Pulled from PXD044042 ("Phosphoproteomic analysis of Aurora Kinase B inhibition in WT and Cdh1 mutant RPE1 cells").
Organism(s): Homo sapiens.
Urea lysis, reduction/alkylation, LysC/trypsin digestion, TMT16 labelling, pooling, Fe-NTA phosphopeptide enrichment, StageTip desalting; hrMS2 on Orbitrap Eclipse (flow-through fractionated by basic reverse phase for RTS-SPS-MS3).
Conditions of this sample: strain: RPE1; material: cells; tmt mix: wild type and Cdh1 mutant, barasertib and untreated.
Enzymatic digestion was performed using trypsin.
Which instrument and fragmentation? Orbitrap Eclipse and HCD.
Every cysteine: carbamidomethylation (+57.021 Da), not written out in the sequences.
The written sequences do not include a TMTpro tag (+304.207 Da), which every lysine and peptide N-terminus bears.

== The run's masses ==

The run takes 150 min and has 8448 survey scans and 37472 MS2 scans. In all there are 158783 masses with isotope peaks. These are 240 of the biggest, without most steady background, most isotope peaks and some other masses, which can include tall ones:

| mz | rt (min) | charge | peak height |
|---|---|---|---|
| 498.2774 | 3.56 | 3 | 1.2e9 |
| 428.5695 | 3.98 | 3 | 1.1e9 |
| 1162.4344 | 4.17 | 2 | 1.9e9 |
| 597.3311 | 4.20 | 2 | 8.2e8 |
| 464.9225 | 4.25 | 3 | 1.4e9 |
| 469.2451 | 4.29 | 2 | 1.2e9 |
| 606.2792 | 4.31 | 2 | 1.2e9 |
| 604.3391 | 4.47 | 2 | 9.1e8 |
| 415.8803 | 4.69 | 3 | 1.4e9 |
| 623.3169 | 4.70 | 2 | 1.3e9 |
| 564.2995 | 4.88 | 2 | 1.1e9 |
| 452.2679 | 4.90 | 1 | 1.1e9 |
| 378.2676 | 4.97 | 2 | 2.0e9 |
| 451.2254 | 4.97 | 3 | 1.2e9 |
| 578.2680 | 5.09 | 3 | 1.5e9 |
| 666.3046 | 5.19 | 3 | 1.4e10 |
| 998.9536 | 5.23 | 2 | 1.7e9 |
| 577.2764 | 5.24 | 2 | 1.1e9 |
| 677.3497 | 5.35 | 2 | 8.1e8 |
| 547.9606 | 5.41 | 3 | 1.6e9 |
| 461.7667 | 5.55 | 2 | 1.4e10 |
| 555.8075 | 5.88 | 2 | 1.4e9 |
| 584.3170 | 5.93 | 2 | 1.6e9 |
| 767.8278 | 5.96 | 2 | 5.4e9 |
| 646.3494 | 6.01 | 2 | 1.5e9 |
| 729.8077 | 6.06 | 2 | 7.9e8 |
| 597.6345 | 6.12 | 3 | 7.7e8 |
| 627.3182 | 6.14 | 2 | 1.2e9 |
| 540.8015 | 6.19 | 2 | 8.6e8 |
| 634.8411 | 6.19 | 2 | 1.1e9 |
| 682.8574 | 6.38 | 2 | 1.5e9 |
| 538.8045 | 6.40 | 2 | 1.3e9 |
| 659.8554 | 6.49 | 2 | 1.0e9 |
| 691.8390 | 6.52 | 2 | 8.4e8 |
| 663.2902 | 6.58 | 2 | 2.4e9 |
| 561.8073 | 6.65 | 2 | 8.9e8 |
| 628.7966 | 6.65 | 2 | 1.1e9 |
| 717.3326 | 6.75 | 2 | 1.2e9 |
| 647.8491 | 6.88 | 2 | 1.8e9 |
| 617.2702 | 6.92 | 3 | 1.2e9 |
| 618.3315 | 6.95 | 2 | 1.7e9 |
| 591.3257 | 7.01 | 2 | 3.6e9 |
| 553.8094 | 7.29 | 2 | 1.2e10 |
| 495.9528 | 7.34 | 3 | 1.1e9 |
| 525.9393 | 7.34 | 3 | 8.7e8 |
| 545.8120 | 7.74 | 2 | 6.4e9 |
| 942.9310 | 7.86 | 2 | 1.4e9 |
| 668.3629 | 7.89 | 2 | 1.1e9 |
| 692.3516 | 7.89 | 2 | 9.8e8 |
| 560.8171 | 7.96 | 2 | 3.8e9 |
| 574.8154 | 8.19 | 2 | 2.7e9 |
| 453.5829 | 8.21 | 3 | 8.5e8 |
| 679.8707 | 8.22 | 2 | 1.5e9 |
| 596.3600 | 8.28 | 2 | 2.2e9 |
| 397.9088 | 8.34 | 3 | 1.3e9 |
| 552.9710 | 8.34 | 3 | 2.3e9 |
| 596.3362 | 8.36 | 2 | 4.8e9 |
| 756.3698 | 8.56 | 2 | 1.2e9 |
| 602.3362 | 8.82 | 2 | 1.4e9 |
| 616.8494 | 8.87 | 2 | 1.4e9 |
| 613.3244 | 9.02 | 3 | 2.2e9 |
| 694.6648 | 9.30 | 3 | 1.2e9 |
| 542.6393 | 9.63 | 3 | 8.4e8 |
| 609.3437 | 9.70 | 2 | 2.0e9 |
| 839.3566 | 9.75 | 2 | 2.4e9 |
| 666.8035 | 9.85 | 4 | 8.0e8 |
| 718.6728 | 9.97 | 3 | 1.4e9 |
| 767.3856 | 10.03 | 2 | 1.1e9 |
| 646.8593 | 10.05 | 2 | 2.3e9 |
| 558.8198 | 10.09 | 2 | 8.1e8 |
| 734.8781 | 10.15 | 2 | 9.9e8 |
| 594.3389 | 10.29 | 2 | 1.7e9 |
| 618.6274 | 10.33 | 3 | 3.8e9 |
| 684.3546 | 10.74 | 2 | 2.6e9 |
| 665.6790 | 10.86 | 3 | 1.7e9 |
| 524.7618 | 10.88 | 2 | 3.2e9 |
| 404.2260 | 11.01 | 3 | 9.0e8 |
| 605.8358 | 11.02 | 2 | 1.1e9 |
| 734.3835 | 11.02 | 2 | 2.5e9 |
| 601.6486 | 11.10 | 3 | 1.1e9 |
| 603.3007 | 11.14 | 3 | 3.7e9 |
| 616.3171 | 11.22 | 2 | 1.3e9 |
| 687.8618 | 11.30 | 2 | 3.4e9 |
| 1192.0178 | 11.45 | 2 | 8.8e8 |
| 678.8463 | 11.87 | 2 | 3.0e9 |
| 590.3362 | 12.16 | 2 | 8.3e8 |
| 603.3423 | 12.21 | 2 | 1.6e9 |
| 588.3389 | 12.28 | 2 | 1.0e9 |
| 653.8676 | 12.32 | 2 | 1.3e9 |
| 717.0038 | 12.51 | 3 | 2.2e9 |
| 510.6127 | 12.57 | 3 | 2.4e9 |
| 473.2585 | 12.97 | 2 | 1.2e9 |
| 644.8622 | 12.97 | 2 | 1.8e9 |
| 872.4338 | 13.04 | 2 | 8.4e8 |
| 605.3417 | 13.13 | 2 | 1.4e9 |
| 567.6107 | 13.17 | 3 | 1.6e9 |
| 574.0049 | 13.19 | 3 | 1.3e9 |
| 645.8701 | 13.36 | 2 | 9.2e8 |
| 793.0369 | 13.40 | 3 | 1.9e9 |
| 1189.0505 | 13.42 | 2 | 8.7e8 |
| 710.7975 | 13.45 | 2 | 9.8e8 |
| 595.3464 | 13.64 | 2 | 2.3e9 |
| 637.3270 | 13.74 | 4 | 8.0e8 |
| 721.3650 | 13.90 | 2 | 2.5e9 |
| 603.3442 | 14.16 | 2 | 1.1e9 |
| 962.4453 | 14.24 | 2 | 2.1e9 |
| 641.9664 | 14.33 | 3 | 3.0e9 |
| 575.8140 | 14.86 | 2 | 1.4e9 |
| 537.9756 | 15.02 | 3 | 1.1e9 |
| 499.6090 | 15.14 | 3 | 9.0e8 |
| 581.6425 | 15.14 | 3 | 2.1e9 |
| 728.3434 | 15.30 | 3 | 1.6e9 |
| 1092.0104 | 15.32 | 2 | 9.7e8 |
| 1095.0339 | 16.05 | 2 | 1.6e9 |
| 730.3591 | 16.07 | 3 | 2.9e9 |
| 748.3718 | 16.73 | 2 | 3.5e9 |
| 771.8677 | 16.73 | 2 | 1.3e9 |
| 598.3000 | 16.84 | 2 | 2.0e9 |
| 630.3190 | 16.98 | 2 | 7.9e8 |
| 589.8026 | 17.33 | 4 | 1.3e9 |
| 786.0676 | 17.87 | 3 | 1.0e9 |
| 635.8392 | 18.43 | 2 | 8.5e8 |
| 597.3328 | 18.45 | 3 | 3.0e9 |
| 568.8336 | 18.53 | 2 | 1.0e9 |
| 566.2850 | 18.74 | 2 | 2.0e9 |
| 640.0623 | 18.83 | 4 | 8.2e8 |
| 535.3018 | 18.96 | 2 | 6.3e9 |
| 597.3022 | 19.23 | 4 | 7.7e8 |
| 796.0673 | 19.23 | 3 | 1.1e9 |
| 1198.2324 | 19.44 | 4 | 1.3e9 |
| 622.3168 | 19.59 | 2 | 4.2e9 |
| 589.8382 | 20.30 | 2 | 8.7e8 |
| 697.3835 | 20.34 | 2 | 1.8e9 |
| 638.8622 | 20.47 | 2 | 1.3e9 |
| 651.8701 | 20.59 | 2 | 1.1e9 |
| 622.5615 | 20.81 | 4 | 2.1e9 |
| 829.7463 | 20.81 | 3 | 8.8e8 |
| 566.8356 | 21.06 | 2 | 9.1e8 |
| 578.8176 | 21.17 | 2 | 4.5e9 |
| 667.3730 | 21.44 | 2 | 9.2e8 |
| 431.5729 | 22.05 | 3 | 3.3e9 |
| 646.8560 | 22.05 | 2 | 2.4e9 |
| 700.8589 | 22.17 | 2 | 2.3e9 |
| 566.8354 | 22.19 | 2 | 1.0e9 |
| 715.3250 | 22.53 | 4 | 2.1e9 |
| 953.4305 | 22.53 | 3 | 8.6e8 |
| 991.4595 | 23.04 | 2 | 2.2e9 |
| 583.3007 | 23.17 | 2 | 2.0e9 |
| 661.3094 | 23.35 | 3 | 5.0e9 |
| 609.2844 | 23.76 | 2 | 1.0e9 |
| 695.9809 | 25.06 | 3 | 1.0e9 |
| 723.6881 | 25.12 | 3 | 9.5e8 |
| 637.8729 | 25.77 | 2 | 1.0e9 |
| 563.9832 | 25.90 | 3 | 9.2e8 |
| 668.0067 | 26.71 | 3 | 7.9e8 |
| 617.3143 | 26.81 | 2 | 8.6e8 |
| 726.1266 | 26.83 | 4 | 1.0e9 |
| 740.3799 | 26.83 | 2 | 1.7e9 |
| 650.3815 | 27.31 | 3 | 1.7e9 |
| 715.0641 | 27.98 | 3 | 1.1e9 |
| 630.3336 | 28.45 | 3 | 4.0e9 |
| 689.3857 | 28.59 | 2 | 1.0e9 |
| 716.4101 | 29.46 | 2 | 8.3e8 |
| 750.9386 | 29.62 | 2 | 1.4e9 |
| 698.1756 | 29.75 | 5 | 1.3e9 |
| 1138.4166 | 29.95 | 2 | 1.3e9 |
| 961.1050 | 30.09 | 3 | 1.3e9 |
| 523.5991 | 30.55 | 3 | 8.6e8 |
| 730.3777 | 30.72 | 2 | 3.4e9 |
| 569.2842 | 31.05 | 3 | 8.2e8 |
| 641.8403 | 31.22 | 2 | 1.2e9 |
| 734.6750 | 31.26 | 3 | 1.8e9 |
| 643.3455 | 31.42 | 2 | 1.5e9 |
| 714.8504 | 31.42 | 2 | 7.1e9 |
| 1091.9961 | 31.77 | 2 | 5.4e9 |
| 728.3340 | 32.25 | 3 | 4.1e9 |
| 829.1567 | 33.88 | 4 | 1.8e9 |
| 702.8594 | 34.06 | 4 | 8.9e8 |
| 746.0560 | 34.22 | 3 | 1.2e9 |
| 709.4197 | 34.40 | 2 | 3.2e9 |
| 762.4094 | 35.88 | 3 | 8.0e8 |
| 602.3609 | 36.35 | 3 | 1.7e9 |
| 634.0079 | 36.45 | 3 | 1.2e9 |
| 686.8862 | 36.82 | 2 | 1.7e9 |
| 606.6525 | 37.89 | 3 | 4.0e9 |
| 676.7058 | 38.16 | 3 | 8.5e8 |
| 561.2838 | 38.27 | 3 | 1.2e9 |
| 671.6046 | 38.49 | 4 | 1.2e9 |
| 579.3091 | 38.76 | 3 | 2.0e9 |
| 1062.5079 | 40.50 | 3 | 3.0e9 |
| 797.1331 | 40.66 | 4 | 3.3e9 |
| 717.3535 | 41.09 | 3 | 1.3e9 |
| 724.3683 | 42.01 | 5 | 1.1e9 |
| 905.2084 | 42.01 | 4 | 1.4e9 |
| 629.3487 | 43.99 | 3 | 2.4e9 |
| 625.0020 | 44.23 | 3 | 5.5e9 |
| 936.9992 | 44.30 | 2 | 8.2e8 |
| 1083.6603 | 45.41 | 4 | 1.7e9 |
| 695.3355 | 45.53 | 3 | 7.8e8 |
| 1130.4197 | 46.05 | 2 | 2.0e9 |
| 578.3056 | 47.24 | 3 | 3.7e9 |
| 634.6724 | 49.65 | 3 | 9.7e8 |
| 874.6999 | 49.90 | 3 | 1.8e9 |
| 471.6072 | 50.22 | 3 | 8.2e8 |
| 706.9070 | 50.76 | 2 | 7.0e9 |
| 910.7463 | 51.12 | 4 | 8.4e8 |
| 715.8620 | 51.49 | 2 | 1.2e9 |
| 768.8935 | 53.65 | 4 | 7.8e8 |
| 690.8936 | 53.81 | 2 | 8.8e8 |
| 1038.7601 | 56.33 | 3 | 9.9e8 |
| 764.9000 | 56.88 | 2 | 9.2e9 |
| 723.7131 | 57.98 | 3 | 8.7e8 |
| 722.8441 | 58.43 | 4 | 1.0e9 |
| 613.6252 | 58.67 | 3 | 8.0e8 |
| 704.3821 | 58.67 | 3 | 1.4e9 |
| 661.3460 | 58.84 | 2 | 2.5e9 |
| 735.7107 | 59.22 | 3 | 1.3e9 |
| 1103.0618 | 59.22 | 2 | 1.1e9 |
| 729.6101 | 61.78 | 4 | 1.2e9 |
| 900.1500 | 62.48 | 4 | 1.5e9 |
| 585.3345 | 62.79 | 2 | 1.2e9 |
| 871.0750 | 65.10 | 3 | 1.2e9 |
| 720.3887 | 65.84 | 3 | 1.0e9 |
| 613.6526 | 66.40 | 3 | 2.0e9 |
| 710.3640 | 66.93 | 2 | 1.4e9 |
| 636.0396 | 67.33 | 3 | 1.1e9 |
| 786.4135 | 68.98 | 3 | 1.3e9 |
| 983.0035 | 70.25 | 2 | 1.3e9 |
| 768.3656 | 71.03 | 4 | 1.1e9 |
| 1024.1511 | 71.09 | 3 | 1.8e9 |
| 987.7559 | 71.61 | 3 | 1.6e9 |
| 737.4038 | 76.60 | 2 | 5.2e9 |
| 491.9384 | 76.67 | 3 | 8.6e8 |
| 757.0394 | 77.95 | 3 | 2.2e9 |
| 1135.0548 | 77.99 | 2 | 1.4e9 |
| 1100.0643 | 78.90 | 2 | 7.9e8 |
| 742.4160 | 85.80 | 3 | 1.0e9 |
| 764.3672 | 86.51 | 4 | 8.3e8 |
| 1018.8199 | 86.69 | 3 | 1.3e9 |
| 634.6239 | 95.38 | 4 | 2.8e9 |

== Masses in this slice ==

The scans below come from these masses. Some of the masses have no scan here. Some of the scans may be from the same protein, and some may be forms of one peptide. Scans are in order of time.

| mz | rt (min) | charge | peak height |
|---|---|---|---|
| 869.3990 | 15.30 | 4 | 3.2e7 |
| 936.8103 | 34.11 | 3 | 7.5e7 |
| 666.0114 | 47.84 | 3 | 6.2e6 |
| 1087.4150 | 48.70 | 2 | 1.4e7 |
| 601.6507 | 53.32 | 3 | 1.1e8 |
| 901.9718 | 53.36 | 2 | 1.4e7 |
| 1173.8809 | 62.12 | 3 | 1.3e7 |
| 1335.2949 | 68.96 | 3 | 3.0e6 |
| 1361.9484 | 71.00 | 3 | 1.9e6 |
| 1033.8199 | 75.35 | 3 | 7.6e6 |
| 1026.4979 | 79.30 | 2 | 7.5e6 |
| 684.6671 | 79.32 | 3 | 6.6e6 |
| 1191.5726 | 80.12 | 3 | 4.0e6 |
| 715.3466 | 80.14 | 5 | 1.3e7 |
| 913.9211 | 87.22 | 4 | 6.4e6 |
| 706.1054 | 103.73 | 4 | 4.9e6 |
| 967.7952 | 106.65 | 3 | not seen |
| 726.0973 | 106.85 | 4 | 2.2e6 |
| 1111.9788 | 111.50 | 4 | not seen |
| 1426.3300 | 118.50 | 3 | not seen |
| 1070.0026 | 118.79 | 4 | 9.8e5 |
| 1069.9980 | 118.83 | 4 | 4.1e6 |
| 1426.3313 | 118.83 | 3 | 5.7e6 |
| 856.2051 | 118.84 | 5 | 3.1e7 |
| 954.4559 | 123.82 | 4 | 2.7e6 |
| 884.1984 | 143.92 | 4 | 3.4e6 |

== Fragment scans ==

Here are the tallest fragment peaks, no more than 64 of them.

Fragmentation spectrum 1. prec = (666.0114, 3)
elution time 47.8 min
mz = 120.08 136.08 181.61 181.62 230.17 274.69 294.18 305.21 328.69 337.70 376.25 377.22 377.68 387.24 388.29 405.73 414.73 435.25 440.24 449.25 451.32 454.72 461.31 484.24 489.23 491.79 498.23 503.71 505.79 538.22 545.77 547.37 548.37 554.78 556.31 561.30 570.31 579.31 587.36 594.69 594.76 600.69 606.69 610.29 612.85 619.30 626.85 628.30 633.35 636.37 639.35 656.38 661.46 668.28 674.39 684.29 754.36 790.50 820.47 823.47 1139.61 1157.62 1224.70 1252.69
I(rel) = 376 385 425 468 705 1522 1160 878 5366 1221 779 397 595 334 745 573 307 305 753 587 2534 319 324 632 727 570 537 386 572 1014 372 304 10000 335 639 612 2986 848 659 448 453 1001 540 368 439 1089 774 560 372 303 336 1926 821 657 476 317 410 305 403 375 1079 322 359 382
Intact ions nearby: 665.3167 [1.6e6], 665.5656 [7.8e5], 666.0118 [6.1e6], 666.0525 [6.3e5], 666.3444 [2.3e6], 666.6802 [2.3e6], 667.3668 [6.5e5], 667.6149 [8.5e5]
Candidates, best first:
1. RGS[+79.9663]S[+79.9663]PGSLEIPK: 50%
2. RGS[+79.9663]SPGS[+79.9663]LEIPK: 35%
3. RGSS[+79.9663]PGS[+79.9663]LEIPK: 10%
Peaks accounted for (top candidate):
451.32: y1
548.37: y2
274.69: y2 2+
661.46: y3
790.50: y4
461.31: b1
503.71: b6 2+
668.28: b9 2+
387.24: y4-NH3 2+
587.36: b3-H3PO4
294.18: b3-H3PO4 2+
754.36: b4-H3PO4
377.68: b4-H3PO4 2+
454.72: b6-H3PO4 2+
498.23: b7-H3PO4 2+
538.22: b7-H2O 2+
554.78: b8-H3PO4 2+
594.76: b8-H2O 2+
619.30: b9-H3PO4 2+
633.35: p-H3PO4 3+
484.24: internal PGSLE
305.21: intact tag

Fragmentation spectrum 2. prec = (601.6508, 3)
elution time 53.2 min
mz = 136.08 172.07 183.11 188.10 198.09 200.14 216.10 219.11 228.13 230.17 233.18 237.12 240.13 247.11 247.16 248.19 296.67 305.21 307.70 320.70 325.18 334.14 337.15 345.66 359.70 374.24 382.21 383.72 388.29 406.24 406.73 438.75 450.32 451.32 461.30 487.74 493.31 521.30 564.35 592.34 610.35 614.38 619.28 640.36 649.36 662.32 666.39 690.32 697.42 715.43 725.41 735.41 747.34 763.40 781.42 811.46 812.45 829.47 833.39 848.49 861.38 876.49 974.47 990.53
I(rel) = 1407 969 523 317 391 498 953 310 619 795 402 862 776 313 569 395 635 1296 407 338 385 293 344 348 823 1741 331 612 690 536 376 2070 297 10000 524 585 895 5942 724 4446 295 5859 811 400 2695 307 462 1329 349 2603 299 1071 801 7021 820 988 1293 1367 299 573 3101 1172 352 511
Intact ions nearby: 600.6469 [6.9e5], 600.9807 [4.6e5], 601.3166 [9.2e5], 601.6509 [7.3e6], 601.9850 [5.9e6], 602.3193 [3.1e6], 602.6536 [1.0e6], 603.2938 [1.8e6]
Candidates, best first:
1. S[+79.9663]FAGNLNTYK: 99%
Peaks accounted for:
451.32: y1
614.38: y2
307.70: y2 2+
715.43: y3
829.47: y4
619.28: b2
690.32: b3
747.34: b4
861.38: b5
974.47: b6
697.42: y3-H2O
811.46: y4-H2O
812.45: y4-NH3
406.24: y4-H2O 2+
406.73: y4-NH3 2+
521.30: b2-H3PO4
592.34: b3-H3PO4
649.36: b4-H3PO4
763.40: b5-H3PO4
876.49: b6-H3PO4
990.53: b7-H3PO4
662.32: a3
833.39: a5
172.07: internal GN
188.10: internal NT-CO
198.09: internal NT-H2O
200.14: internal NL-CO
216.10: internal NT
219.11: internal FA
228.13: internal NL
136.08: imm. Y
305.21: intact tag

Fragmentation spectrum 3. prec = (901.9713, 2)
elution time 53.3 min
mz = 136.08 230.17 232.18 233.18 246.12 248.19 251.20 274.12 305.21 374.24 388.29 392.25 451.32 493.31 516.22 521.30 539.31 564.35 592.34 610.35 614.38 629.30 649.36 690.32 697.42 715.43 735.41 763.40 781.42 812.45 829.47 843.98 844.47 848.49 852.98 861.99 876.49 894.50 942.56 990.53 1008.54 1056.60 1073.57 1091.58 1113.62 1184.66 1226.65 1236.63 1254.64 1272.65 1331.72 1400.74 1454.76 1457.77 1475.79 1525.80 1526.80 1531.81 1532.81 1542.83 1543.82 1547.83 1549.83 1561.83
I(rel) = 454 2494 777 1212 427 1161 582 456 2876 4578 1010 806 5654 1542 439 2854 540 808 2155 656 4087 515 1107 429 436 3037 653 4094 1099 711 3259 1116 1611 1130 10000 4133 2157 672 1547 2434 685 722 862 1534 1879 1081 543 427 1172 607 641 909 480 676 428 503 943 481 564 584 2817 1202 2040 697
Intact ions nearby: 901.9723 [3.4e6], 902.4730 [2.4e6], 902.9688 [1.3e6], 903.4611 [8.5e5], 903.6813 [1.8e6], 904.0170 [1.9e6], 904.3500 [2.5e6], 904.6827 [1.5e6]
Same neutral mass as scan 2, in a different charge state and at about the same time. Recurring here: that scan's b3, y1, y2, y3 and y4.
Candidates, best first:
1. S[+79.9663]FAGNLNTYK: 99%
Peaks accounted for:
451.32: y1
614.38: y2
715.43: y3
829.47: y4
942.56: y5
1056.60: y6
1113.62: y7
1184.66: y8
1331.72: y9
690.32: b3
697.42: y3-H2O
812.45: y4-NH3
521.30: b2-H3PO4
592.34: b3-H3PO4
649.36: b4-H3PO4
763.40: b5-H3PO4
876.49: b6-H3PO4
990.53: b7-H3PO4
1091.58: b8-H3PO4
1254.64: b9-H3PO4
852.98: p-H3PO4 2+
136.08: imm. Y
305.21: intact tag

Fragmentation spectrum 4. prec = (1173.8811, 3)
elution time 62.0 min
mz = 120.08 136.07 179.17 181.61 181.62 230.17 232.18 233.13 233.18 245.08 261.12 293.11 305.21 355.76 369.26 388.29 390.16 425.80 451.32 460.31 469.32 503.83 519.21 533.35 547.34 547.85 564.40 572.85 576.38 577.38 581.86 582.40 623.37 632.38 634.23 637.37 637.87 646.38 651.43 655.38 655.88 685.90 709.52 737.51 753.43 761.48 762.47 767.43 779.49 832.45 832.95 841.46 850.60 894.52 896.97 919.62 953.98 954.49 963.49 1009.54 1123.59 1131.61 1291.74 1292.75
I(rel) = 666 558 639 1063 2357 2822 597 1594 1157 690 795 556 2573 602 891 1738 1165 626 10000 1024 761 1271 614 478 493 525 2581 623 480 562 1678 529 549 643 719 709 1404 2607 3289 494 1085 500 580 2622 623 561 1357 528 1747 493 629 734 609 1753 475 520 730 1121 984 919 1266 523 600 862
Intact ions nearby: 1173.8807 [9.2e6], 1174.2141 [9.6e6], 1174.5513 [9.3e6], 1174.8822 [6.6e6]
Candidates, best first:
1. KLS[+79.9663]SSSEPY[+79.9663]EEDEFNDDQSIK: 60%
2. KLSS[+79.9663]SSEPY[+79.9663]EEDEFNDDQSIK: 30%
Peaks accounted for (top candidate):
451.32: y1
564.40: y2
651.43: y3
779.49: y4
894.52: y5
1009.54: y6
1123.59: y7
737.51: b1
369.26: b1 2+
850.60: b2
425.80: b2 2+
761.48: y4-H2O
762.47: y4-NH3
919.62: b3-H3PO4
460.31: b3-H3PO4 2+
503.83: b4-H3PO4 2+
547.34: b5-H3PO4 2+
655.38: b7-H3PO4 2+
709.52: a1
245.08: internal ED
120.08: imm. F
136.07: imm. Y
305.21: intact tag
547.85: b5-H3PO4 2+ isotope

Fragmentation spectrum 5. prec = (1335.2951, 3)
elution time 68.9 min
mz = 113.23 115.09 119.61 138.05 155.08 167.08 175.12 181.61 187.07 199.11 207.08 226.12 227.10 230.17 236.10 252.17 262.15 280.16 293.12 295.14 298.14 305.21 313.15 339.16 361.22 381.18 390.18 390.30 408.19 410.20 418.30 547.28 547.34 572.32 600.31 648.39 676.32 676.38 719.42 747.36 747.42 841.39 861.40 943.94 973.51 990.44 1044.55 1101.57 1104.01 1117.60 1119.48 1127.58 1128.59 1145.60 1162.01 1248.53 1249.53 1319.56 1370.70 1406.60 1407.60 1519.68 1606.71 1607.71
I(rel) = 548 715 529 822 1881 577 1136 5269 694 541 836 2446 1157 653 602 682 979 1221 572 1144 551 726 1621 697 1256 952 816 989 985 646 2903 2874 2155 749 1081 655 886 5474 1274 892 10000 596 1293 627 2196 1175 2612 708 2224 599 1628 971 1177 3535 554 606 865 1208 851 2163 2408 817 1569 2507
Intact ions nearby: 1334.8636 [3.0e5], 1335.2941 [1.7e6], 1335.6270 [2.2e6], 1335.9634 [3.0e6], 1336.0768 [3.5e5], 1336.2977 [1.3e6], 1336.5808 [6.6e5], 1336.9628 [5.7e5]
Candidates, best first:
1. IEEAPEATPQPSQPGPSS[+79.9663]PISLSAEEENAEGEVSR: 60%
2. IEEAPEATPQPS[+79.9663]QPGPSSPISLSAEEENAEGEVSR: 20%
3. IEEAPEATPQPSQPGPS[+79.9663]SPISLSAEEENAEGEVSR: 20%
Peaks accounted for (top candidate):
175.12: y1
262.15: y2
361.22: y3
547.28: y5
676.32: y6
747.36: y7
861.40: y8
990.44: y9
1119.48: y10
1248.53: y11
1319.56: y12
1406.60: y13
1519.68: y14
1606.71: y15
418.30: b1
547.34: b2
676.38: b3
747.42: b4
973.51: b6
1044.55: b7
1145.60: b8
1370.70: b10
1127.58: b8-H2O
390.30: a1
648.39: a3
719.42: a4
1117.60: a8
155.08: internal PG
187.07: internal EG
199.11: internal TP
226.12: internal PQ
227.10: internal PE
295.14: internal QPS-H2O
298.14: internal EAP
313.15: internal QPS
339.16: internal PGPS
410.20: internal PQPS
305.21: intact tag
1128.59: b8-H2O isotope
1249.53: y11 isotope
1407.60: y13 isotope
1607.71: y15 isotope

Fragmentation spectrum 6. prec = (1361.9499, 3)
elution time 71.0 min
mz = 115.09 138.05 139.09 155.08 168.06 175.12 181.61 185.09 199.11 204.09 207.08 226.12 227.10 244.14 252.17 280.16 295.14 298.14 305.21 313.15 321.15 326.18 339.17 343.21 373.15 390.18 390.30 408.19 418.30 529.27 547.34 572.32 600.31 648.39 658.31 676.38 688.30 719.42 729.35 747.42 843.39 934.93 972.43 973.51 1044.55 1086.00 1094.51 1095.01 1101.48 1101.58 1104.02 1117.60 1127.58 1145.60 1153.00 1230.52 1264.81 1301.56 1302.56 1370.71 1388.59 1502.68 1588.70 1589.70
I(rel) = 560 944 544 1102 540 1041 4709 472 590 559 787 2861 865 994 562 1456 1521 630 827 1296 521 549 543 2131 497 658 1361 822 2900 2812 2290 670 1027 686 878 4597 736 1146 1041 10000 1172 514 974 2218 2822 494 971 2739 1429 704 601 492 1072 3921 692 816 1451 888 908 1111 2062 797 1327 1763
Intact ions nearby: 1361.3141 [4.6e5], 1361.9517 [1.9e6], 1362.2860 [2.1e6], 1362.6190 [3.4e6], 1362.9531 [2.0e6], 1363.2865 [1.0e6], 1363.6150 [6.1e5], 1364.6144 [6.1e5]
Candidates, best first:
1. IEEAPEATPQPSQPGPSS[+79.9663]PISLSAEEENAEGEVS[+79.9663]R: 55%
2. IEEAPEATPQPS[+79.9663]QPGPSSPISLSAEEENAEGEVS[+79.9663]R: 25%
3. IEEAPEATPQPSQPGPS[+79.9663]SPISLSAEEENAEGEVS[+79.9663]R: 20%
Peaks accounted for (top candidate):
175.12: y1
418.30: b1
547.34: b2
676.38: b3
747.42: b4
973.51: b6
1044.55: b7
1145.60: b8
1370.71: b10
244.14: y2-H3PO4
343.21: y3-H3PO4
529.27: y5-H3PO4
658.31: y6-H3PO4
729.35: y7-H3PO4
843.39: y8-H3PO4
972.43: y9-H3PO4
1101.48: y10-H3PO4
1230.52: y11-H3PO4
1301.56: y12-H3PO4
1388.59: y13-H3PO4
1588.70: y15-H3PO4
1127.58: b8-H2O
390.30: a1
648.39: a3
719.42: a4
1117.60: a8
155.08: internal PG
185.09: internal PS
199.11: internal TP
226.12: internal PQ
227.10: internal PE
295.14: internal QPS-H2O
298.14: internal EAP
313.15: internal QPS
339.17: internal PGPS
305.21: intact tag
1302.56: y12-H3PO4 isotope
1589.70: y15-H3PO4 isotope

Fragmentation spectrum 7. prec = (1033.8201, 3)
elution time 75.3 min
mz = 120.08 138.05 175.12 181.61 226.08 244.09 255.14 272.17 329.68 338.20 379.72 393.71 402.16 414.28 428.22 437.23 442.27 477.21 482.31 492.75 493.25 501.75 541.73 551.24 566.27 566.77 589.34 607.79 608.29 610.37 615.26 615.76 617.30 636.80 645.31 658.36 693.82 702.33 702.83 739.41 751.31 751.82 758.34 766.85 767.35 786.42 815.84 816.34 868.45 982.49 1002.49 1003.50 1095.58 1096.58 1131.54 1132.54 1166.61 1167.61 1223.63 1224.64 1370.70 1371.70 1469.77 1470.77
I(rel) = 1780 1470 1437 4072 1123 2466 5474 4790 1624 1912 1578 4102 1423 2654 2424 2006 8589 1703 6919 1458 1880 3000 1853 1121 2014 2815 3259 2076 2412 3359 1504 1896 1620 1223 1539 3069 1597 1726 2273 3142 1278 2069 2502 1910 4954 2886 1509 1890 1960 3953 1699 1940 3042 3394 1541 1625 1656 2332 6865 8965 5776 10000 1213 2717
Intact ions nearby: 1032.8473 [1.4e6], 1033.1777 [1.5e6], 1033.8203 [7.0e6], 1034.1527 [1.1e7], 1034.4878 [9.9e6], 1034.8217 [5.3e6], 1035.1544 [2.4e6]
Candidates, best first:
1. HFS[+79.9663]QSEETGNEVFGALNEEQPLPR: 98%
Peaks accounted for:
175.12: y1
272.17: y2
482.31: y4
610.37: y5
739.41: y6
868.45: y7
982.49: y8
1095.58: y9
1166.61: y10
1223.63: y11
1370.70: y12
1469.77: y13
442.27: b1
589.34: b2
615.26: b7 2+
751.31: b10 2+
815.84: b11 2+
255.14: y2-NH3
658.36: b3-H3PO4
329.68: b3-H3PO4 2+
786.42: b4-H3PO4
393.71: b4-H3PO4 2+
437.23: b5-H3PO4 2+
477.21: b5-H2O 2+
1002.49: b6-H3PO4
501.75: b6-H3PO4 2+
541.73: b6-H2O 2+
1131.54: b7-H3PO4
566.27: b7-H3PO4 2+
645.31: b9-H3PO4 2+
702.33: b10-H3PO4 2+
766.85: b11-H3PO4 2+
414.28: a1
226.08: internal NE-H2O
244.09: internal NE
402.16: internal ETGN
120.08: imm. F
566.77: b7-H3PO4 2+ isotope
615.76: b7 2+ isotope
702.83: b10-H3PO4 2+ isotope
751.82: b10 2+ isotope
816.34: b11 2+ isotope
1003.50: b6-H3PO4 isotope
1096.58: y9 isotope
1132.54: b7-H3PO4 isotope
1167.61: y10 isotope
1224.64: y11 isotope

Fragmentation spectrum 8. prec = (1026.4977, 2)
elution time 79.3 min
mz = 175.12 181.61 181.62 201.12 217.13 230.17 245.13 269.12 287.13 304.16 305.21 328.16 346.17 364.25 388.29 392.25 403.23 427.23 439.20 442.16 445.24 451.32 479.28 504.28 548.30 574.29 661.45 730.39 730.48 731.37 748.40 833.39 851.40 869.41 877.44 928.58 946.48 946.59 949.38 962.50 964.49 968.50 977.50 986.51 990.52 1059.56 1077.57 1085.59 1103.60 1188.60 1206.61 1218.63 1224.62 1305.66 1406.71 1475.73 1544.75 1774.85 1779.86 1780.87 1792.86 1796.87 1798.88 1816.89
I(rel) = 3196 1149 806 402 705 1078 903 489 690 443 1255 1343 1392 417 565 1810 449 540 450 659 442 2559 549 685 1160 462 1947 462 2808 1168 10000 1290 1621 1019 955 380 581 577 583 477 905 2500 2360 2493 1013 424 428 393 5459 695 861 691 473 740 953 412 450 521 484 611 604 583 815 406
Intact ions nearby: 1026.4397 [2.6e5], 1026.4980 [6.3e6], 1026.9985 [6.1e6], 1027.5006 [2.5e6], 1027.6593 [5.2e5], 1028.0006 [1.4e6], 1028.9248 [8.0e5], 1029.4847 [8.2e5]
Candidates, best first:
1. SSS[+79.9663]TSDILEPFTVER: 95%
Peaks accounted for:
175.12: y1
304.16: y2
403.23: y3
504.28: y4
748.40: y6
877.44: y7
990.52: y8
1103.60: y9
1218.63: y10
1305.66: y11
1406.71: y12
392.25: b1
479.28: b2
949.38: b6
287.13: y2-NH3
730.39: y6-H2O
731.37: y6-NH3
1085.59: y9-H2O
1475.73: y13-H3PO4
548.30: b3-H3PO4
851.40: b6-H3PO4
964.49: b7-H3PO4
1077.57: b8-H3PO4
1206.61: b9-H3PO4
364.25: a1
977.50: p-H3PO4 2+
201.12: internal TV
217.13: internal PF-CO
245.13: internal PF
328.16: internal PFT-H2O
346.17: internal PFT
445.24: internal PFTV
574.29: internal PFTVE
305.21: intact tag

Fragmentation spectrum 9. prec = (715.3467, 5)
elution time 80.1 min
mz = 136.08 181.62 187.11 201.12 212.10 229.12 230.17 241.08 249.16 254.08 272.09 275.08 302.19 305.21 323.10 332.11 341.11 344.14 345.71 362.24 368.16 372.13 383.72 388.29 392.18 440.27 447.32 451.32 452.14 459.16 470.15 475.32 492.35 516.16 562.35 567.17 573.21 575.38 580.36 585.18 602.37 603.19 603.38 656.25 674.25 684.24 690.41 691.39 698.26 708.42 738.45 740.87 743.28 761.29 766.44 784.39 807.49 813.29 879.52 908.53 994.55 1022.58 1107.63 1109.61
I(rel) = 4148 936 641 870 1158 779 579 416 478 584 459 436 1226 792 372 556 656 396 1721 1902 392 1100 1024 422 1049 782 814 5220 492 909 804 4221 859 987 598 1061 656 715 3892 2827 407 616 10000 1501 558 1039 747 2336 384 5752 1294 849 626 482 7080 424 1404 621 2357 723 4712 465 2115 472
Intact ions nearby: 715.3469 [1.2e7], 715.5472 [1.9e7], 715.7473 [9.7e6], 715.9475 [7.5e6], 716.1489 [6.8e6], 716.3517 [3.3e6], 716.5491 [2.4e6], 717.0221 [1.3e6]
Candidates, best first:
1. GIQYIDLS[+79.9663]SDSEDVVSPNCSNTVQEK: 30%
2. GIQYIDLSS[+79.9663]DSEDVVSPNCSNTVQEK: 25%
3. GIQYIDLSSDS[+79.9663]EDVVSPNCSNTVQEK: 20%
4. GIQYIDLSSDSEDVVS[+79.9663]PNCSNTVQEK: 20%
Peaks accounted for (top candidate):
451.32: y1
580.36: y2
708.42: y3
807.49: y4
908.53: y5
1022.58: y6
1109.61: y7
740.87: y10 2+
784.39: y11 2+
362.24: b1
475.32: b2
603.38: b3
766.44: b4
879.52: b5
994.55: b6
1107.63: b7
562.35: y2-H2O
690.41: y3-H2O
691.39: y3-NH3
345.71: y3-H2O 2+
447.32: a2
575.38: a3
738.45: a4
187.11: internal VS
201.12: internal TV
212.10: internal PN
229.12: internal ID
275.08: internal NC
332.11: internal DSE
372.13: internal PNC
392.18: internal YID
459.16: internal SPNC
573.21: internal PNCSN
674.25: internal PNCSNT
136.08: imm. Y
305.21: intact tag

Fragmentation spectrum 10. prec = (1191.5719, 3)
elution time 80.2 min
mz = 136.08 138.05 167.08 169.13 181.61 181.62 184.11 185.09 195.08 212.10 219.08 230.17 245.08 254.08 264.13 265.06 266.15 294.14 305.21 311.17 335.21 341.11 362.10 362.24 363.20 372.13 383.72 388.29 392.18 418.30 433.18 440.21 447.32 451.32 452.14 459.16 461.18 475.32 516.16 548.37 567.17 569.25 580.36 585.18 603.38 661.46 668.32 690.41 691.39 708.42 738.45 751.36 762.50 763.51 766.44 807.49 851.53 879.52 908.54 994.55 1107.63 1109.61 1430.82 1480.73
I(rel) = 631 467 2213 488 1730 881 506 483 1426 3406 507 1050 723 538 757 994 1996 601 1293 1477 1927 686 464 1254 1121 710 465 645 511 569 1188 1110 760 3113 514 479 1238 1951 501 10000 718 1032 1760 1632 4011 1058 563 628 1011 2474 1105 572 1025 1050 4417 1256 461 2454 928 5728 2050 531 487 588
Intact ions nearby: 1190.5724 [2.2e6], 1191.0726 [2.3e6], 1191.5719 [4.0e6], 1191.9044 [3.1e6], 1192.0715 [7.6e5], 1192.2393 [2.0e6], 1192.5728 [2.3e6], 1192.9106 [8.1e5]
Candidates, best first:
1. GIQYIDLSSDSEDVVS[+79.9663]PNCSNTVQEK: 40%
2. GIQYIDLSS[+79.9663]DSEDVVSPNCSNTVQEK: 20%
3. GIQYIDLS[+79.9663]SDSEDVVSPNCSNTVQEK: 20%
4. GIQYIDLSSDS[+79.9663]EDVVSPNCSNTVQEK: 15%
Peaks accounted for (top candidate):
451.32: y1
580.36: y2
708.42: y3
807.49: y4
908.54: y5
1109.61: y7
1480.73: y10
362.24: b1
475.32: b2
603.38: b3
766.44: b4
879.52: b5
994.55: b6
1107.63: b7
690.41: y3-H2O
691.39: y3-NH3
447.32: a2
738.45: a4
851.53: a5
372.13: internal PNC
392.18: internal YID
459.16: internal PNCS
136.08: imm. Y
305.21: intact tag

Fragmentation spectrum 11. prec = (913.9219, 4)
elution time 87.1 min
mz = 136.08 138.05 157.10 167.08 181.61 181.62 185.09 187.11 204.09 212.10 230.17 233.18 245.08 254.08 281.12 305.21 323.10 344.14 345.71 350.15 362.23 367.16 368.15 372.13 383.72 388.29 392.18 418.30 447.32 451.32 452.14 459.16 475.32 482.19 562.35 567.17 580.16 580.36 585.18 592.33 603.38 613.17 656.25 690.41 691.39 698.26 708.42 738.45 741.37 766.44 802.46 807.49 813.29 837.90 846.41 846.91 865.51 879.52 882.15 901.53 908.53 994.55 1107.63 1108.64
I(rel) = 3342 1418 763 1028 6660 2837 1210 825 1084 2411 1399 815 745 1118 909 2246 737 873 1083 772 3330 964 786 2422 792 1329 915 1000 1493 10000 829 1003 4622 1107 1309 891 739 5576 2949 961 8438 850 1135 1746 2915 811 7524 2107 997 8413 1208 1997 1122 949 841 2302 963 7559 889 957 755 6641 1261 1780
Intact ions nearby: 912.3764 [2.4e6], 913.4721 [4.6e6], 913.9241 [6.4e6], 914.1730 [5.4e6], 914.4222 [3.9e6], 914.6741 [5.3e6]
Candidates, best first:
1. GIQYIDLS[+79.9663]SDSEDVVS[+79.9663]PNCSNTVQEK: 20%
2. GIQYIDLSS[+79.9663]DSEDVVS[+79.9663]PNCSNTVQEK: 20%
3. GIQYIDLSSDS[+79.9663]EDVVS[+79.9663]PNCSNTVQEK: 15%
4. GIQYIDLSSDSEDVVS[+79.9663]PNCS[+79.9663]NTVQEK: 10%
Peaks accounted for (top candidate):
451.32: y1
580.36: y2
708.42: y3
807.49: y4
908.53: y5
362.23: b1
475.32: b2
603.38: b3
766.44: b4
879.52: b5
994.55: b6
1107.63: b7
562.35: y2-H2O
690.41: y3-H2O
691.39: y3-NH3
345.71: y3-H2O 2+
447.32: a2
738.45: a4
212.10: internal PN
245.08: internal ED
372.13: internal PNC
392.18: internal YID
459.16: internal PNCS
136.08: imm. Y
305.21: intact tag

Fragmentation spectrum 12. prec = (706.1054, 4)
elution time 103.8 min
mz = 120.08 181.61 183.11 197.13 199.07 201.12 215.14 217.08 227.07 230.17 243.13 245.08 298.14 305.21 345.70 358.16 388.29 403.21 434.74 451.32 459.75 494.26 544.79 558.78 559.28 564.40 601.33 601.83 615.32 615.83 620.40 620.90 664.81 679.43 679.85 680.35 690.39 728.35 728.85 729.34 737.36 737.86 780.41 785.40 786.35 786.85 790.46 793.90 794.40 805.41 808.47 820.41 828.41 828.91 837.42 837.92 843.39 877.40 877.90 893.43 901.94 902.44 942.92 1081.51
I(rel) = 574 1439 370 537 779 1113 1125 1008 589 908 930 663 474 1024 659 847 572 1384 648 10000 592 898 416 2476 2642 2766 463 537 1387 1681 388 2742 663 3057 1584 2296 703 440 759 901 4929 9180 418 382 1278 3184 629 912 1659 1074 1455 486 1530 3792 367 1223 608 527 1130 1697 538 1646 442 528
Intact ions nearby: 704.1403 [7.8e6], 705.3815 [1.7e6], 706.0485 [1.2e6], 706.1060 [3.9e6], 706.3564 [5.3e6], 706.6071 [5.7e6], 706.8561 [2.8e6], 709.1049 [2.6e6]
Candidates, best first:
1. RNDDIS[+79.9663]ELEDLSELEDLK: 99%
Peaks accounted for:
451.32: y1
564.40: y2
679.43: y3
808.47: y4
690.39: b3
345.70: b3 2+
805.41: b4
403.21: b4 2+
459.75: b5 2+
786.35: b10 2+
790.46: y4-H2O
494.26: b6-H3PO4 2+
558.78: b7-H3PO4 2+
615.32: b8-H3PO4 2+
679.85: b9-H3PO4 2+
737.36: b10-H3PO4 2+
793.90: b11-H3PO4 2+
837.42: b12-H3PO4 2+
877.40: b12-H2O 2+
901.94: b13-H3PO4 2+
183.11: internal LS-H2O
199.07: internal SE-H2O
201.12: internal LS
215.14: internal EL-CO
217.08: internal SE
227.07: internal ED-H2O
243.13: internal EL
245.08: internal ED
358.16: internal LED
305.21: intact tag
559.28: b7-H3PO4 2+ isotope
615.83: b8-H3PO4 2+ isotope
680.35: b9-H3PO4 2+ isotope
794.40: b11-H3PO4 2+ isotope

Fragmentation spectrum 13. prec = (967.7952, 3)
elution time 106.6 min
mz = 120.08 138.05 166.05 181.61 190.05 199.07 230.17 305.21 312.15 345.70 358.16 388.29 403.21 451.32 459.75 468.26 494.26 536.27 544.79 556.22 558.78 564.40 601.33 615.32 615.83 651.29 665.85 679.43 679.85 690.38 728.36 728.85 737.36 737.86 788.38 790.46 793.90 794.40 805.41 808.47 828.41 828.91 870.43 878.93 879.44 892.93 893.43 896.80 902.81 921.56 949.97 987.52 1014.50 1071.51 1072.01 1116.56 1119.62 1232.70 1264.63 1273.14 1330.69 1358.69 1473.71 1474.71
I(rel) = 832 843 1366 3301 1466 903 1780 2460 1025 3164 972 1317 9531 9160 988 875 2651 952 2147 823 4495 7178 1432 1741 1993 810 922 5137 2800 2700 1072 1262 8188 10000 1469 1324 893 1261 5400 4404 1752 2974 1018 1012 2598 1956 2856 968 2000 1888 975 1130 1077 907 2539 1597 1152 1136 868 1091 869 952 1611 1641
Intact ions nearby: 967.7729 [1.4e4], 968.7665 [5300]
Relative to scan 12, this peptide measures about 79.97 Da heavier. Recurring here: scan 12's b3 2+, b4, b4 2+, b5 2+, y1, y2, y3 and y4.
Candidates, best first:
1. RNDDIS[+79.9663]ELEDLS[+79.9663]ELEDLK: 99%
Peaks accounted for:
451.32: y1
564.40: y2
679.43: y3
808.47: y4
921.56: y5
665.85: y8 2+
690.38: b3
345.70: b3 2+
805.41: b4
403.21: b4 2+
459.75: b5 2+
790.46: y4-H2O
1119.62: y7-H3PO4
1232.70: y8-H3PO4
788.38: b4-NH3
987.52: b6-H3PO4
494.26: b6-H3PO4 2+
1116.56: b7-H3PO4
558.78: b7-H3PO4 2+
615.32: b8-H3PO4 2+
1358.69: b9-H3PO4
679.85: b9-H3PO4 2+
1473.71: b10-H3PO4
737.36: b10-H3PO4 2+
793.90: b11-H3PO4 2+
358.16: internal LED
305.21: intact tag
615.83: b8-H3PO4 2+ isotope
737.86: b10-H3PO4 2+ isotope
794.40: b11-H3PO4 2+ isotope
1474.71: b10-H3PO4 isotope

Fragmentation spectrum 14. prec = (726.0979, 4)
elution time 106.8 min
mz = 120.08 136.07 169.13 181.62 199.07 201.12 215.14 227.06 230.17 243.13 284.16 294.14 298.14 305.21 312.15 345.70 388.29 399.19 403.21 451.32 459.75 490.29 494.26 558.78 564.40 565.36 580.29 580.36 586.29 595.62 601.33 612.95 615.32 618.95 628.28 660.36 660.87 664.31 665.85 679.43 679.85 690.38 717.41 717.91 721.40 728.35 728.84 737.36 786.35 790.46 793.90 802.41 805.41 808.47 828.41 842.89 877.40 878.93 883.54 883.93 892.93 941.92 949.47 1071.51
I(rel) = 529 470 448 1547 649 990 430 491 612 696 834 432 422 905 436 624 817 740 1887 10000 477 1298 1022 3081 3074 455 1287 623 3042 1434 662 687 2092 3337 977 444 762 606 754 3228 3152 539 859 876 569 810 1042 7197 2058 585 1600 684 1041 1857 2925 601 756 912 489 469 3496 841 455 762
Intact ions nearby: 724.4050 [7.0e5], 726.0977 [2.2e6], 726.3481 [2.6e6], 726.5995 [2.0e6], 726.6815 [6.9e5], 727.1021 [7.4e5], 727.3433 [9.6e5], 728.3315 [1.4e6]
The same neutral mass as scan 13, at another charge and at about the same time. The peaks in common include scan 13's b4, b4 2+, b5 2+, y1, y2, y3, y4 and y8 2+.
Candidates, best first:
1. RNDDIS[+79.9663]ELEDLS[+79.9663]ELEDLK: 99%
Peaks accounted for:
451.32: y1
564.40: y2
679.43: y3
808.47: y4
665.85: y8 2+
690.38: b3
345.70: b3 2+
805.41: b4
403.21: b4 2+
459.75: b5 2+
664.31: b8 2+
728.84: b9 2+
786.35: b10 2+
842.89: b11 2+
790.46: y4-H2O
494.26: b6-H3PO4 2+
558.78: b7-H3PO4 2+
615.32: b8-H3PO4 2+
679.85: b9-H3PO4 2+
737.36: b10-H3PO4 2+
793.90: b11-H3PO4 2+
877.40: b12-H3PO4 2+
941.92: b13-H3PO4 2+
215.14: internal EL-CO
243.13: internal EL
305.21: intact tag

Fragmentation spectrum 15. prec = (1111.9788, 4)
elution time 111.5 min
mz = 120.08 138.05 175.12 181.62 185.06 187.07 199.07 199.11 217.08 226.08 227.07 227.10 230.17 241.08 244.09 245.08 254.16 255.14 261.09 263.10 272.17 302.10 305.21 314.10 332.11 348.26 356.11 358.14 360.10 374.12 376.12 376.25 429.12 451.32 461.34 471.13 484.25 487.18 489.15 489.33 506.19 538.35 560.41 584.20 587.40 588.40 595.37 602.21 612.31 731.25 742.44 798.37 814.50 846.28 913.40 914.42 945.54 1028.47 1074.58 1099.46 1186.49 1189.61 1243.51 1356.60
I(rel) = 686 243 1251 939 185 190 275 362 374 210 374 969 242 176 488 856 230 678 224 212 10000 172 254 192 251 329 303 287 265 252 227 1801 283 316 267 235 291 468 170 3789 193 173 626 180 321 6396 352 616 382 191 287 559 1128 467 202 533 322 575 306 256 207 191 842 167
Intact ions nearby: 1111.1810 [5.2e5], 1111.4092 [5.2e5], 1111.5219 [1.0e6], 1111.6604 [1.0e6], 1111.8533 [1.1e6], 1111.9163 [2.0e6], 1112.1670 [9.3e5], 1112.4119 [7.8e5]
Candidates, best first:
1. ALVPEMEDEDEEDDSEDAINEFDFLGSGEDGEGAPDPR: 90%
Peaks accounted for:
175.12: y1
272.17: y2
484.25: y4
612.31: y6
798.37: y8
913.40: y9
1099.46: y11
1186.49: y12
1243.51: y13
1356.60: y14
376.25: b1
489.33: b2
588.40: b3
814.50: b5
945.54: b6
1074.58: b7
1189.61: b8
254.16: y2-H2O
255.14: y2-NH3
348.26: a1
461.34: a2
560.41: a3
187.07: internal DA
199.07: internal SE-H2O
199.11: internal PE-CO
217.08: internal SE
226.08: internal NE-H2O
227.07: internal ED-H2O
227.10: internal PE
244.09: internal NE
245.08: internal ED
261.09: internal EM
263.10: internal FD
302.10: internal GED
314.10: internal DSE-H2O
332.11: internal DSE
356.11: internal EDE-H2O
358.14: internal PEM
360.10: internal DED
374.12: internal EDE
376.12: internal MED
487.18: internal PEME
489.15: internal EDED
506.19: internal NEFD
602.21: internal PEMED
731.25: internal PEMEDE
120.08: imm. F
305.21: intact tag

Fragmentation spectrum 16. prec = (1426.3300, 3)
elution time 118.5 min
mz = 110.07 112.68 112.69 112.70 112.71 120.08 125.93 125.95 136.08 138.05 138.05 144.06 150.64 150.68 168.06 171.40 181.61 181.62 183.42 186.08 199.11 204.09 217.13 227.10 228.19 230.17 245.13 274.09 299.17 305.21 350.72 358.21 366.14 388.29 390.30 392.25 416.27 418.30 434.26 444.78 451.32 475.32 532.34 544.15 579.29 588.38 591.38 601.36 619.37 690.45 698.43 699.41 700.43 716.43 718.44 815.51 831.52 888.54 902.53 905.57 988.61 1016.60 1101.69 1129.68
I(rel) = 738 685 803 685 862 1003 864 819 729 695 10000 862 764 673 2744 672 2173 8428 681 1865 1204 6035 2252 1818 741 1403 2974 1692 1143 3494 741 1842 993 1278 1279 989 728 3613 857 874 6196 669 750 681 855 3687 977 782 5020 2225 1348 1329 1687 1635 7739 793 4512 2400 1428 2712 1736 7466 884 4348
Candidates, best first:
1. LGGSVLGQIPFLQNCEDEDS[+79.9663]DEDDELDSVQHK: 85%
Peaks accounted for:
451.32: y1
588.38: y2
716.43: y3
815.51: y4
902.53: y5
418.30: b1
475.32: b2
532.34: b3
619.37: b4
718.44: b5
831.52: b6
888.54: b7
1016.60: b8
1129.68: b9
698.43: y3-H2O
699.41: y3-NH3
601.36: b4-H2O
700.43: b5-H2O
390.30: a1
591.38: a4
690.45: a5
988.61: a8
1101.69: a9
217.13: internal PF-CO
245.13: internal PF
299.17: internal LGQ
358.21: internal IPF
110.07: imm. H
120.08: imm. F
305.21: intact tag

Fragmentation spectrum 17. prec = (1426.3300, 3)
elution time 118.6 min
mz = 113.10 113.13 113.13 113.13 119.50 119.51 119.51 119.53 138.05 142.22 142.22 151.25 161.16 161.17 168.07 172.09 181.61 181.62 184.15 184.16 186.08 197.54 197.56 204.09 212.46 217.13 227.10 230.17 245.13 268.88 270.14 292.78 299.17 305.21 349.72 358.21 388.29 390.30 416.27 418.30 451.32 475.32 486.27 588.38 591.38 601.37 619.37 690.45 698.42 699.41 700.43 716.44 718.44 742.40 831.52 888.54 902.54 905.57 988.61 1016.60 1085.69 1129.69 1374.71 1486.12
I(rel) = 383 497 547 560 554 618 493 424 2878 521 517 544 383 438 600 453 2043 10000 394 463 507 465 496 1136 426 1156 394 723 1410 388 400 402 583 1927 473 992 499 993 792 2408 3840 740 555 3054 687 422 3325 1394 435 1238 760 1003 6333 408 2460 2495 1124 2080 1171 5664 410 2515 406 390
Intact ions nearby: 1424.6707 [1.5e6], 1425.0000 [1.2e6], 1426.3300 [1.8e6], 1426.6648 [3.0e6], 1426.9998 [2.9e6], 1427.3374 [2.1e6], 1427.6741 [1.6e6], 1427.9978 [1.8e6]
Same precursor as scan 16 and at about the same time. Recurring here: scan 16's b6, b7, b8, b9, y1, y2, y3 and y5.
Candidates, best first:
1. LGGSVLGQIPFLQNCEDEDS[+79.9663]DEDDELDSVQHK: 90%
Peaks accounted for:
451.32: y1
588.38: y2
716.44: y3
902.54: y5
1374.71: y9
418.30: b1
475.32: b2
619.37: b4
718.44: b5
831.52: b6
888.54: b7
1016.60: b8
1129.69: b9
698.42: y3-H2O
699.41: y3-NH3
601.37: b4-H2O
700.43: b5-H2O
390.30: a1
591.38: a4
690.45: a5
988.61: a8
217.13: internal PF-CO
245.13: internal PF
299.17: internal LGQ
358.21: internal IPF
486.27: internal QIPF
305.21: intact tag

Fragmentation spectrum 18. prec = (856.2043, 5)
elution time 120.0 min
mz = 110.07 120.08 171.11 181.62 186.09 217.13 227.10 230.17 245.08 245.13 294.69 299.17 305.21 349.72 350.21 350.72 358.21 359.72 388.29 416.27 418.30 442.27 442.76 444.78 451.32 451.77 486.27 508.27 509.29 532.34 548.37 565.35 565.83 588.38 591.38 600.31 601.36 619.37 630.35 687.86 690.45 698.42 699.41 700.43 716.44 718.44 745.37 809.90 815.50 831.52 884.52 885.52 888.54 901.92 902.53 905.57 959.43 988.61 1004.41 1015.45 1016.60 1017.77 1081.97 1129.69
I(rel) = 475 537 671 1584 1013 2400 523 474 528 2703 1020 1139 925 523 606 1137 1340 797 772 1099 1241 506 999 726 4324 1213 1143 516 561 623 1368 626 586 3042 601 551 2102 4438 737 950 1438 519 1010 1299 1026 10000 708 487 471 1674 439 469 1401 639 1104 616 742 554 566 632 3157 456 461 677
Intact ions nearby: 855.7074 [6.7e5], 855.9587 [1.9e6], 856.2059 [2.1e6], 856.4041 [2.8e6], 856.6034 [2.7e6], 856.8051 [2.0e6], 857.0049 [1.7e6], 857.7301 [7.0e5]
The same neutral mass as scan 16, in a different charge state, but 2 min later. Recurring here: that scan's b7, b8, b9, y1, y2, y3, y4 and y5.
Candidates, best first:
1. LGGSVLGQIPFLQNCEDEDS[+79.9663]DEDDELDSVQHK: 99%
Peaks accounted for:
451.32: y1
588.38: y2
294.69: y2 2+
716.44: y3
815.50: y4
902.53: y5
451.77: y5 2+
509.29: y6 2+
565.83: y7 2+
630.35: y8 2+
687.86: y9 2+
745.37: y10 2+
809.90: y11 2+
418.30: b1
532.34: b3
619.37: b4
718.44: b5
831.52: b6
888.54: b7
1016.60: b8
1129.69: b9
698.42: y3-H2O
699.41: y3-NH3
350.21: y3-NH3 2+
885.52: y5-NH3
901.92: y13-H3PO4 2+
959.43: y14-H3PO4 2+
601.36: b4-H2O
700.43: b5-H2O
591.38: a4
690.45: a5
988.61: a8
171.11: internal LG
186.09: internal GQ
217.13: internal PF-CO
245.08: internal ED
245.13: internal PF
299.17: internal LGQ
358.21: internal IPF
486.27: internal QIPF
600.31: internal PFLQN
110.07: imm. H
120.08: imm. F
305.21: intact tag

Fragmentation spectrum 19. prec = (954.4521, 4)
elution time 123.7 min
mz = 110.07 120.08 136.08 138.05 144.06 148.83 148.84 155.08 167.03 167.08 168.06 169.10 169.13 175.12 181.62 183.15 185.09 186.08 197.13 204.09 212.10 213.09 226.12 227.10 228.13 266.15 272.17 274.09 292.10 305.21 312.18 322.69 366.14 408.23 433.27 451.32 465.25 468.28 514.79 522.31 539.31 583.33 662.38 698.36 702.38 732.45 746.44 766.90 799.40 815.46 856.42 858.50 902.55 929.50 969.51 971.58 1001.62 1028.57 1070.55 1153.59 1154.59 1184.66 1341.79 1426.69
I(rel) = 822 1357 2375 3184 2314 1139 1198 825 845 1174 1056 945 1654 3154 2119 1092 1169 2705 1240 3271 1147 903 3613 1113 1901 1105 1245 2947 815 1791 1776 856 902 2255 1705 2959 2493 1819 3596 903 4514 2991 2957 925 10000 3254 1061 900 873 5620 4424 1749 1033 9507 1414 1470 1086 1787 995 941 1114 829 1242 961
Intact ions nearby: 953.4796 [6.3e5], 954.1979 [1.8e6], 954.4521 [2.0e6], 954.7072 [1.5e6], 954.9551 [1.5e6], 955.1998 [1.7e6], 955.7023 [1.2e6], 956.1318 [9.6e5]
Candidates, best first:
1. YAYLNVVGM[+15.9949]VGSIDN[+0.9840]DFCGTDMTIGTDSALHR as its M+1 isotope: 35%
2. YAYLNVVGMVGSIDNDFCGTDM[+15.9949]TIGTDSALHR as its M+2 isotope: 30%
3. YAYLNVVGM[+15.9949]VGSIDNDFCGTDMTIGTDSALHR as its M+2 isotope: 25%
Peaks accounted for (top candidate):
175.12: y1
312.18: y2
583.33: y5
698.36: y6
799.40: y7
856.42: y8
969.51: y9
1070.55: y10
468.28: b1
539.31: b2
702.38: b3
815.46: b4
929.50: b5
1028.57: b6
1184.66: b8
408.23: y3-NH3
228.13: internal LN
110.07: imm. H
120.08: imm. F
136.08: imm. Y
305.21: intact tag

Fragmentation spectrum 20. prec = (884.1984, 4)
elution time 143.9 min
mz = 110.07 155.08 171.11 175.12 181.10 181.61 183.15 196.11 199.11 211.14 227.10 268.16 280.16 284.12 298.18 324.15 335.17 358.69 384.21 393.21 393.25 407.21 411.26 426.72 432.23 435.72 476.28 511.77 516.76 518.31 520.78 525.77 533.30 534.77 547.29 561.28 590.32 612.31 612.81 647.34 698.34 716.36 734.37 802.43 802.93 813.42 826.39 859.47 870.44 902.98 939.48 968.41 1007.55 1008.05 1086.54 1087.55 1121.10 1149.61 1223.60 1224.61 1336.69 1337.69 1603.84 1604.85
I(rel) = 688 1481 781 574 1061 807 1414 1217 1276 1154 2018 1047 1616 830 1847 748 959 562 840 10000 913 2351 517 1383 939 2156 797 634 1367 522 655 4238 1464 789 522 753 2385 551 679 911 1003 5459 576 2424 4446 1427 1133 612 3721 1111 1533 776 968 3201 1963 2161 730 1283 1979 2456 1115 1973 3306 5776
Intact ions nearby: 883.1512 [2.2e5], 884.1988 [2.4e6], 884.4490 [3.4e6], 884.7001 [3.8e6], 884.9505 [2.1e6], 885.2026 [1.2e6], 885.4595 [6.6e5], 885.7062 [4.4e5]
Candidates, best first:
1. GGGGGGS[+79.9663]PGPTAGPEPLSLPGILHFIQHEWAR: 99%
Peaks accounted for:
175.12: y1
432.23: y3
561.28: y4
698.34: y5
826.39: y6
939.48: y7
1086.54: y8
1223.60: y9
612.31: y9 2+
1336.69: y10
1603.84: y13
802.43: y13 2+
1007.55: y17 2+
476.28: b3
533.30: b4
590.32: b5
647.34: b6
968.41: b9
1224.61: b24 2+
534.77: y8-H2O 2+
716.36: b7-H3PO4
813.42: b8-H3PO4
870.44: b9-H3PO4
268.16: internal LPG
280.16: internal PLS-H2O
284.12: internal GPE
298.18: internal PLS
324.15: internal PEP
411.26: internal PLSL
518.31: internal PGILH
110.07: imm. H
612.81: y9 2+ isotope
802.93: y13 2+ isotope
1087.55: y8 isotope
1604.85: y13 isotope

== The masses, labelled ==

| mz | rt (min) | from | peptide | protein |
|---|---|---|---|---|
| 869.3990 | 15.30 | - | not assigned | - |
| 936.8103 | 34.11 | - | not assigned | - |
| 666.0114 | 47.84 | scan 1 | RGS[+79.9663]S[+79.9663]PGSLEIPK (site uncertain) | RALGAPA1 |
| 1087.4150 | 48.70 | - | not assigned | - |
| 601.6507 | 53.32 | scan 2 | S[+79.9663]FAGNLNTYK | PFKP |
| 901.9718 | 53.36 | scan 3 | S[+79.9663]FAGNLNTYK | PFKP |
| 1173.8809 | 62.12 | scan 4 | KLS[+79.9663]SSSEPY[+79.9663]EEDEFNDDQSIK (site uncertain) | SMARCAD1 |
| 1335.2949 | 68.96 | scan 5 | IEEAPEATPQPSQPGPSS[+79.9663]PISLSAEEENAEGEVSR (site uncertain) | SMARCAD1 |
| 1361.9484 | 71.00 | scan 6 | IEEAPEATPQPSQPGPSS[+79.9663]PISLSAEEENAEGEVS[+79.9663]R (site uncertain) | SMARCAD1 |
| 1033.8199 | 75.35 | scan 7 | HFS[+79.9663]QSEETGNEVFGALNEEQPLPR | RALGAPA1 |
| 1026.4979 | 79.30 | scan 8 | SSS[+79.9663]TSDILEPFTVER | RALGAPA1 |
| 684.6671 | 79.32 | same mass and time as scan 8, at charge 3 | SSS[+79.9663]TSDILEPFTVER | RALGAPA1 |
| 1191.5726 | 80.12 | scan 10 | GIQYIDLSSDSEDVVS[+79.9663]PNCSNTVQEK (site uncertain) | SMARCAD1 |
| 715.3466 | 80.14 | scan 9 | GIQYIDLS[+79.9663]SDSEDVVSPNCSNTVQEK (site uncertain) | SMARCAD1 |
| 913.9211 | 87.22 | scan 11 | GIQYIDLS[+79.9663]SDSEDVVS[+79.9663]PNCSNTVQEK (only a guess) | SMARCAD1, if the peptide is right |
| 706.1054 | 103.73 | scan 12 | RNDDIS[+79.9663]ELEDLSELEDLK | SMARCAD1 |
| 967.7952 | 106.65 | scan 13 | RNDDIS[+79.9663]ELEDLS[+79.9663]ELEDLK | SMARCAD1 |
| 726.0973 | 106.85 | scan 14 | RNDDIS[+79.9663]ELEDLS[+79.9663]ELEDLK | SMARCAD1 |
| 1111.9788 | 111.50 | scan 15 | ALVPEMEDEDEEDDSEDAINEFDFLGSGEDGEGAPDPR | STRN4 |
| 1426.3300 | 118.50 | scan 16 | LGGSVLGQIPFLQNCEDEDS[+79.9663]DEDDELDSVQHK | STRN4 |
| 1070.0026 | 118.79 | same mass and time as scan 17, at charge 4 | LGGSVLGQIPFLQNCEDEDS[+79.9663]DEDDELDSVQHK | STRN4 |
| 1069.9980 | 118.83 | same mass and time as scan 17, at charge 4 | LGGSVLGQIPFLQNCEDEDS[+79.9663]DEDDELDSVQHK | STRN4 |
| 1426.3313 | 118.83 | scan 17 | LGGSVLGQIPFLQNCEDEDS[+79.9663]DEDDELDSVQHK | STRN4 |
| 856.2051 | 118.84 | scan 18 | LGGSVLGQIPFLQNCEDEDS[+79.9663]DEDDELDSVQHK | STRN4 |
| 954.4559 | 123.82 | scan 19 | YAYLNVVGM[+15.9949]VGSIDN[+0.9840]DFCGTDMTIGTDSALHR as its M+1 isotope (modification uncertain) | PFKP |
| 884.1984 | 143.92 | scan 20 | GGGGGGS[+79.9663]PGPTAGPEPLSLPGILHFIQHEWAR | STRN4 |

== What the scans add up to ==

- Scans 1, 7 and 8: 3 peptides of Ral GTPase-activating protein subunit alpha-1 (RALGAPA1, Q6GYQ0). These scans cover residues 771-809 and 858-869 of its 2036 residues.
- Scans 2, 3 and 19: 2 peptides of ATP-dependent 6-phosphofructokinase, platelet type (PFKP, Q01813). These scans cover residues 162-193 and 386-395 of its 784 residues.
- Scans 4, 5, 6, 9, 10, 12, 13 and 14: 4 peptides of SWI/SNF-related matrix-associated actin-dependent regulator of chromatin subfamily A containing DEAD/H box 1 (SMARCAD1, Q9H4L7). These scans cover residues 17-51, 88-113, 141-158 and 209-229 of its 1026 residues. Scan 11 may belong here too.
- Scans 15, 16, 17, 18 and 20: 3 peptides of Striatin-4 (STRN4, Q9NRL3). These scans cover residues 47-78, 257-288 and 298-335 of its 753 residues.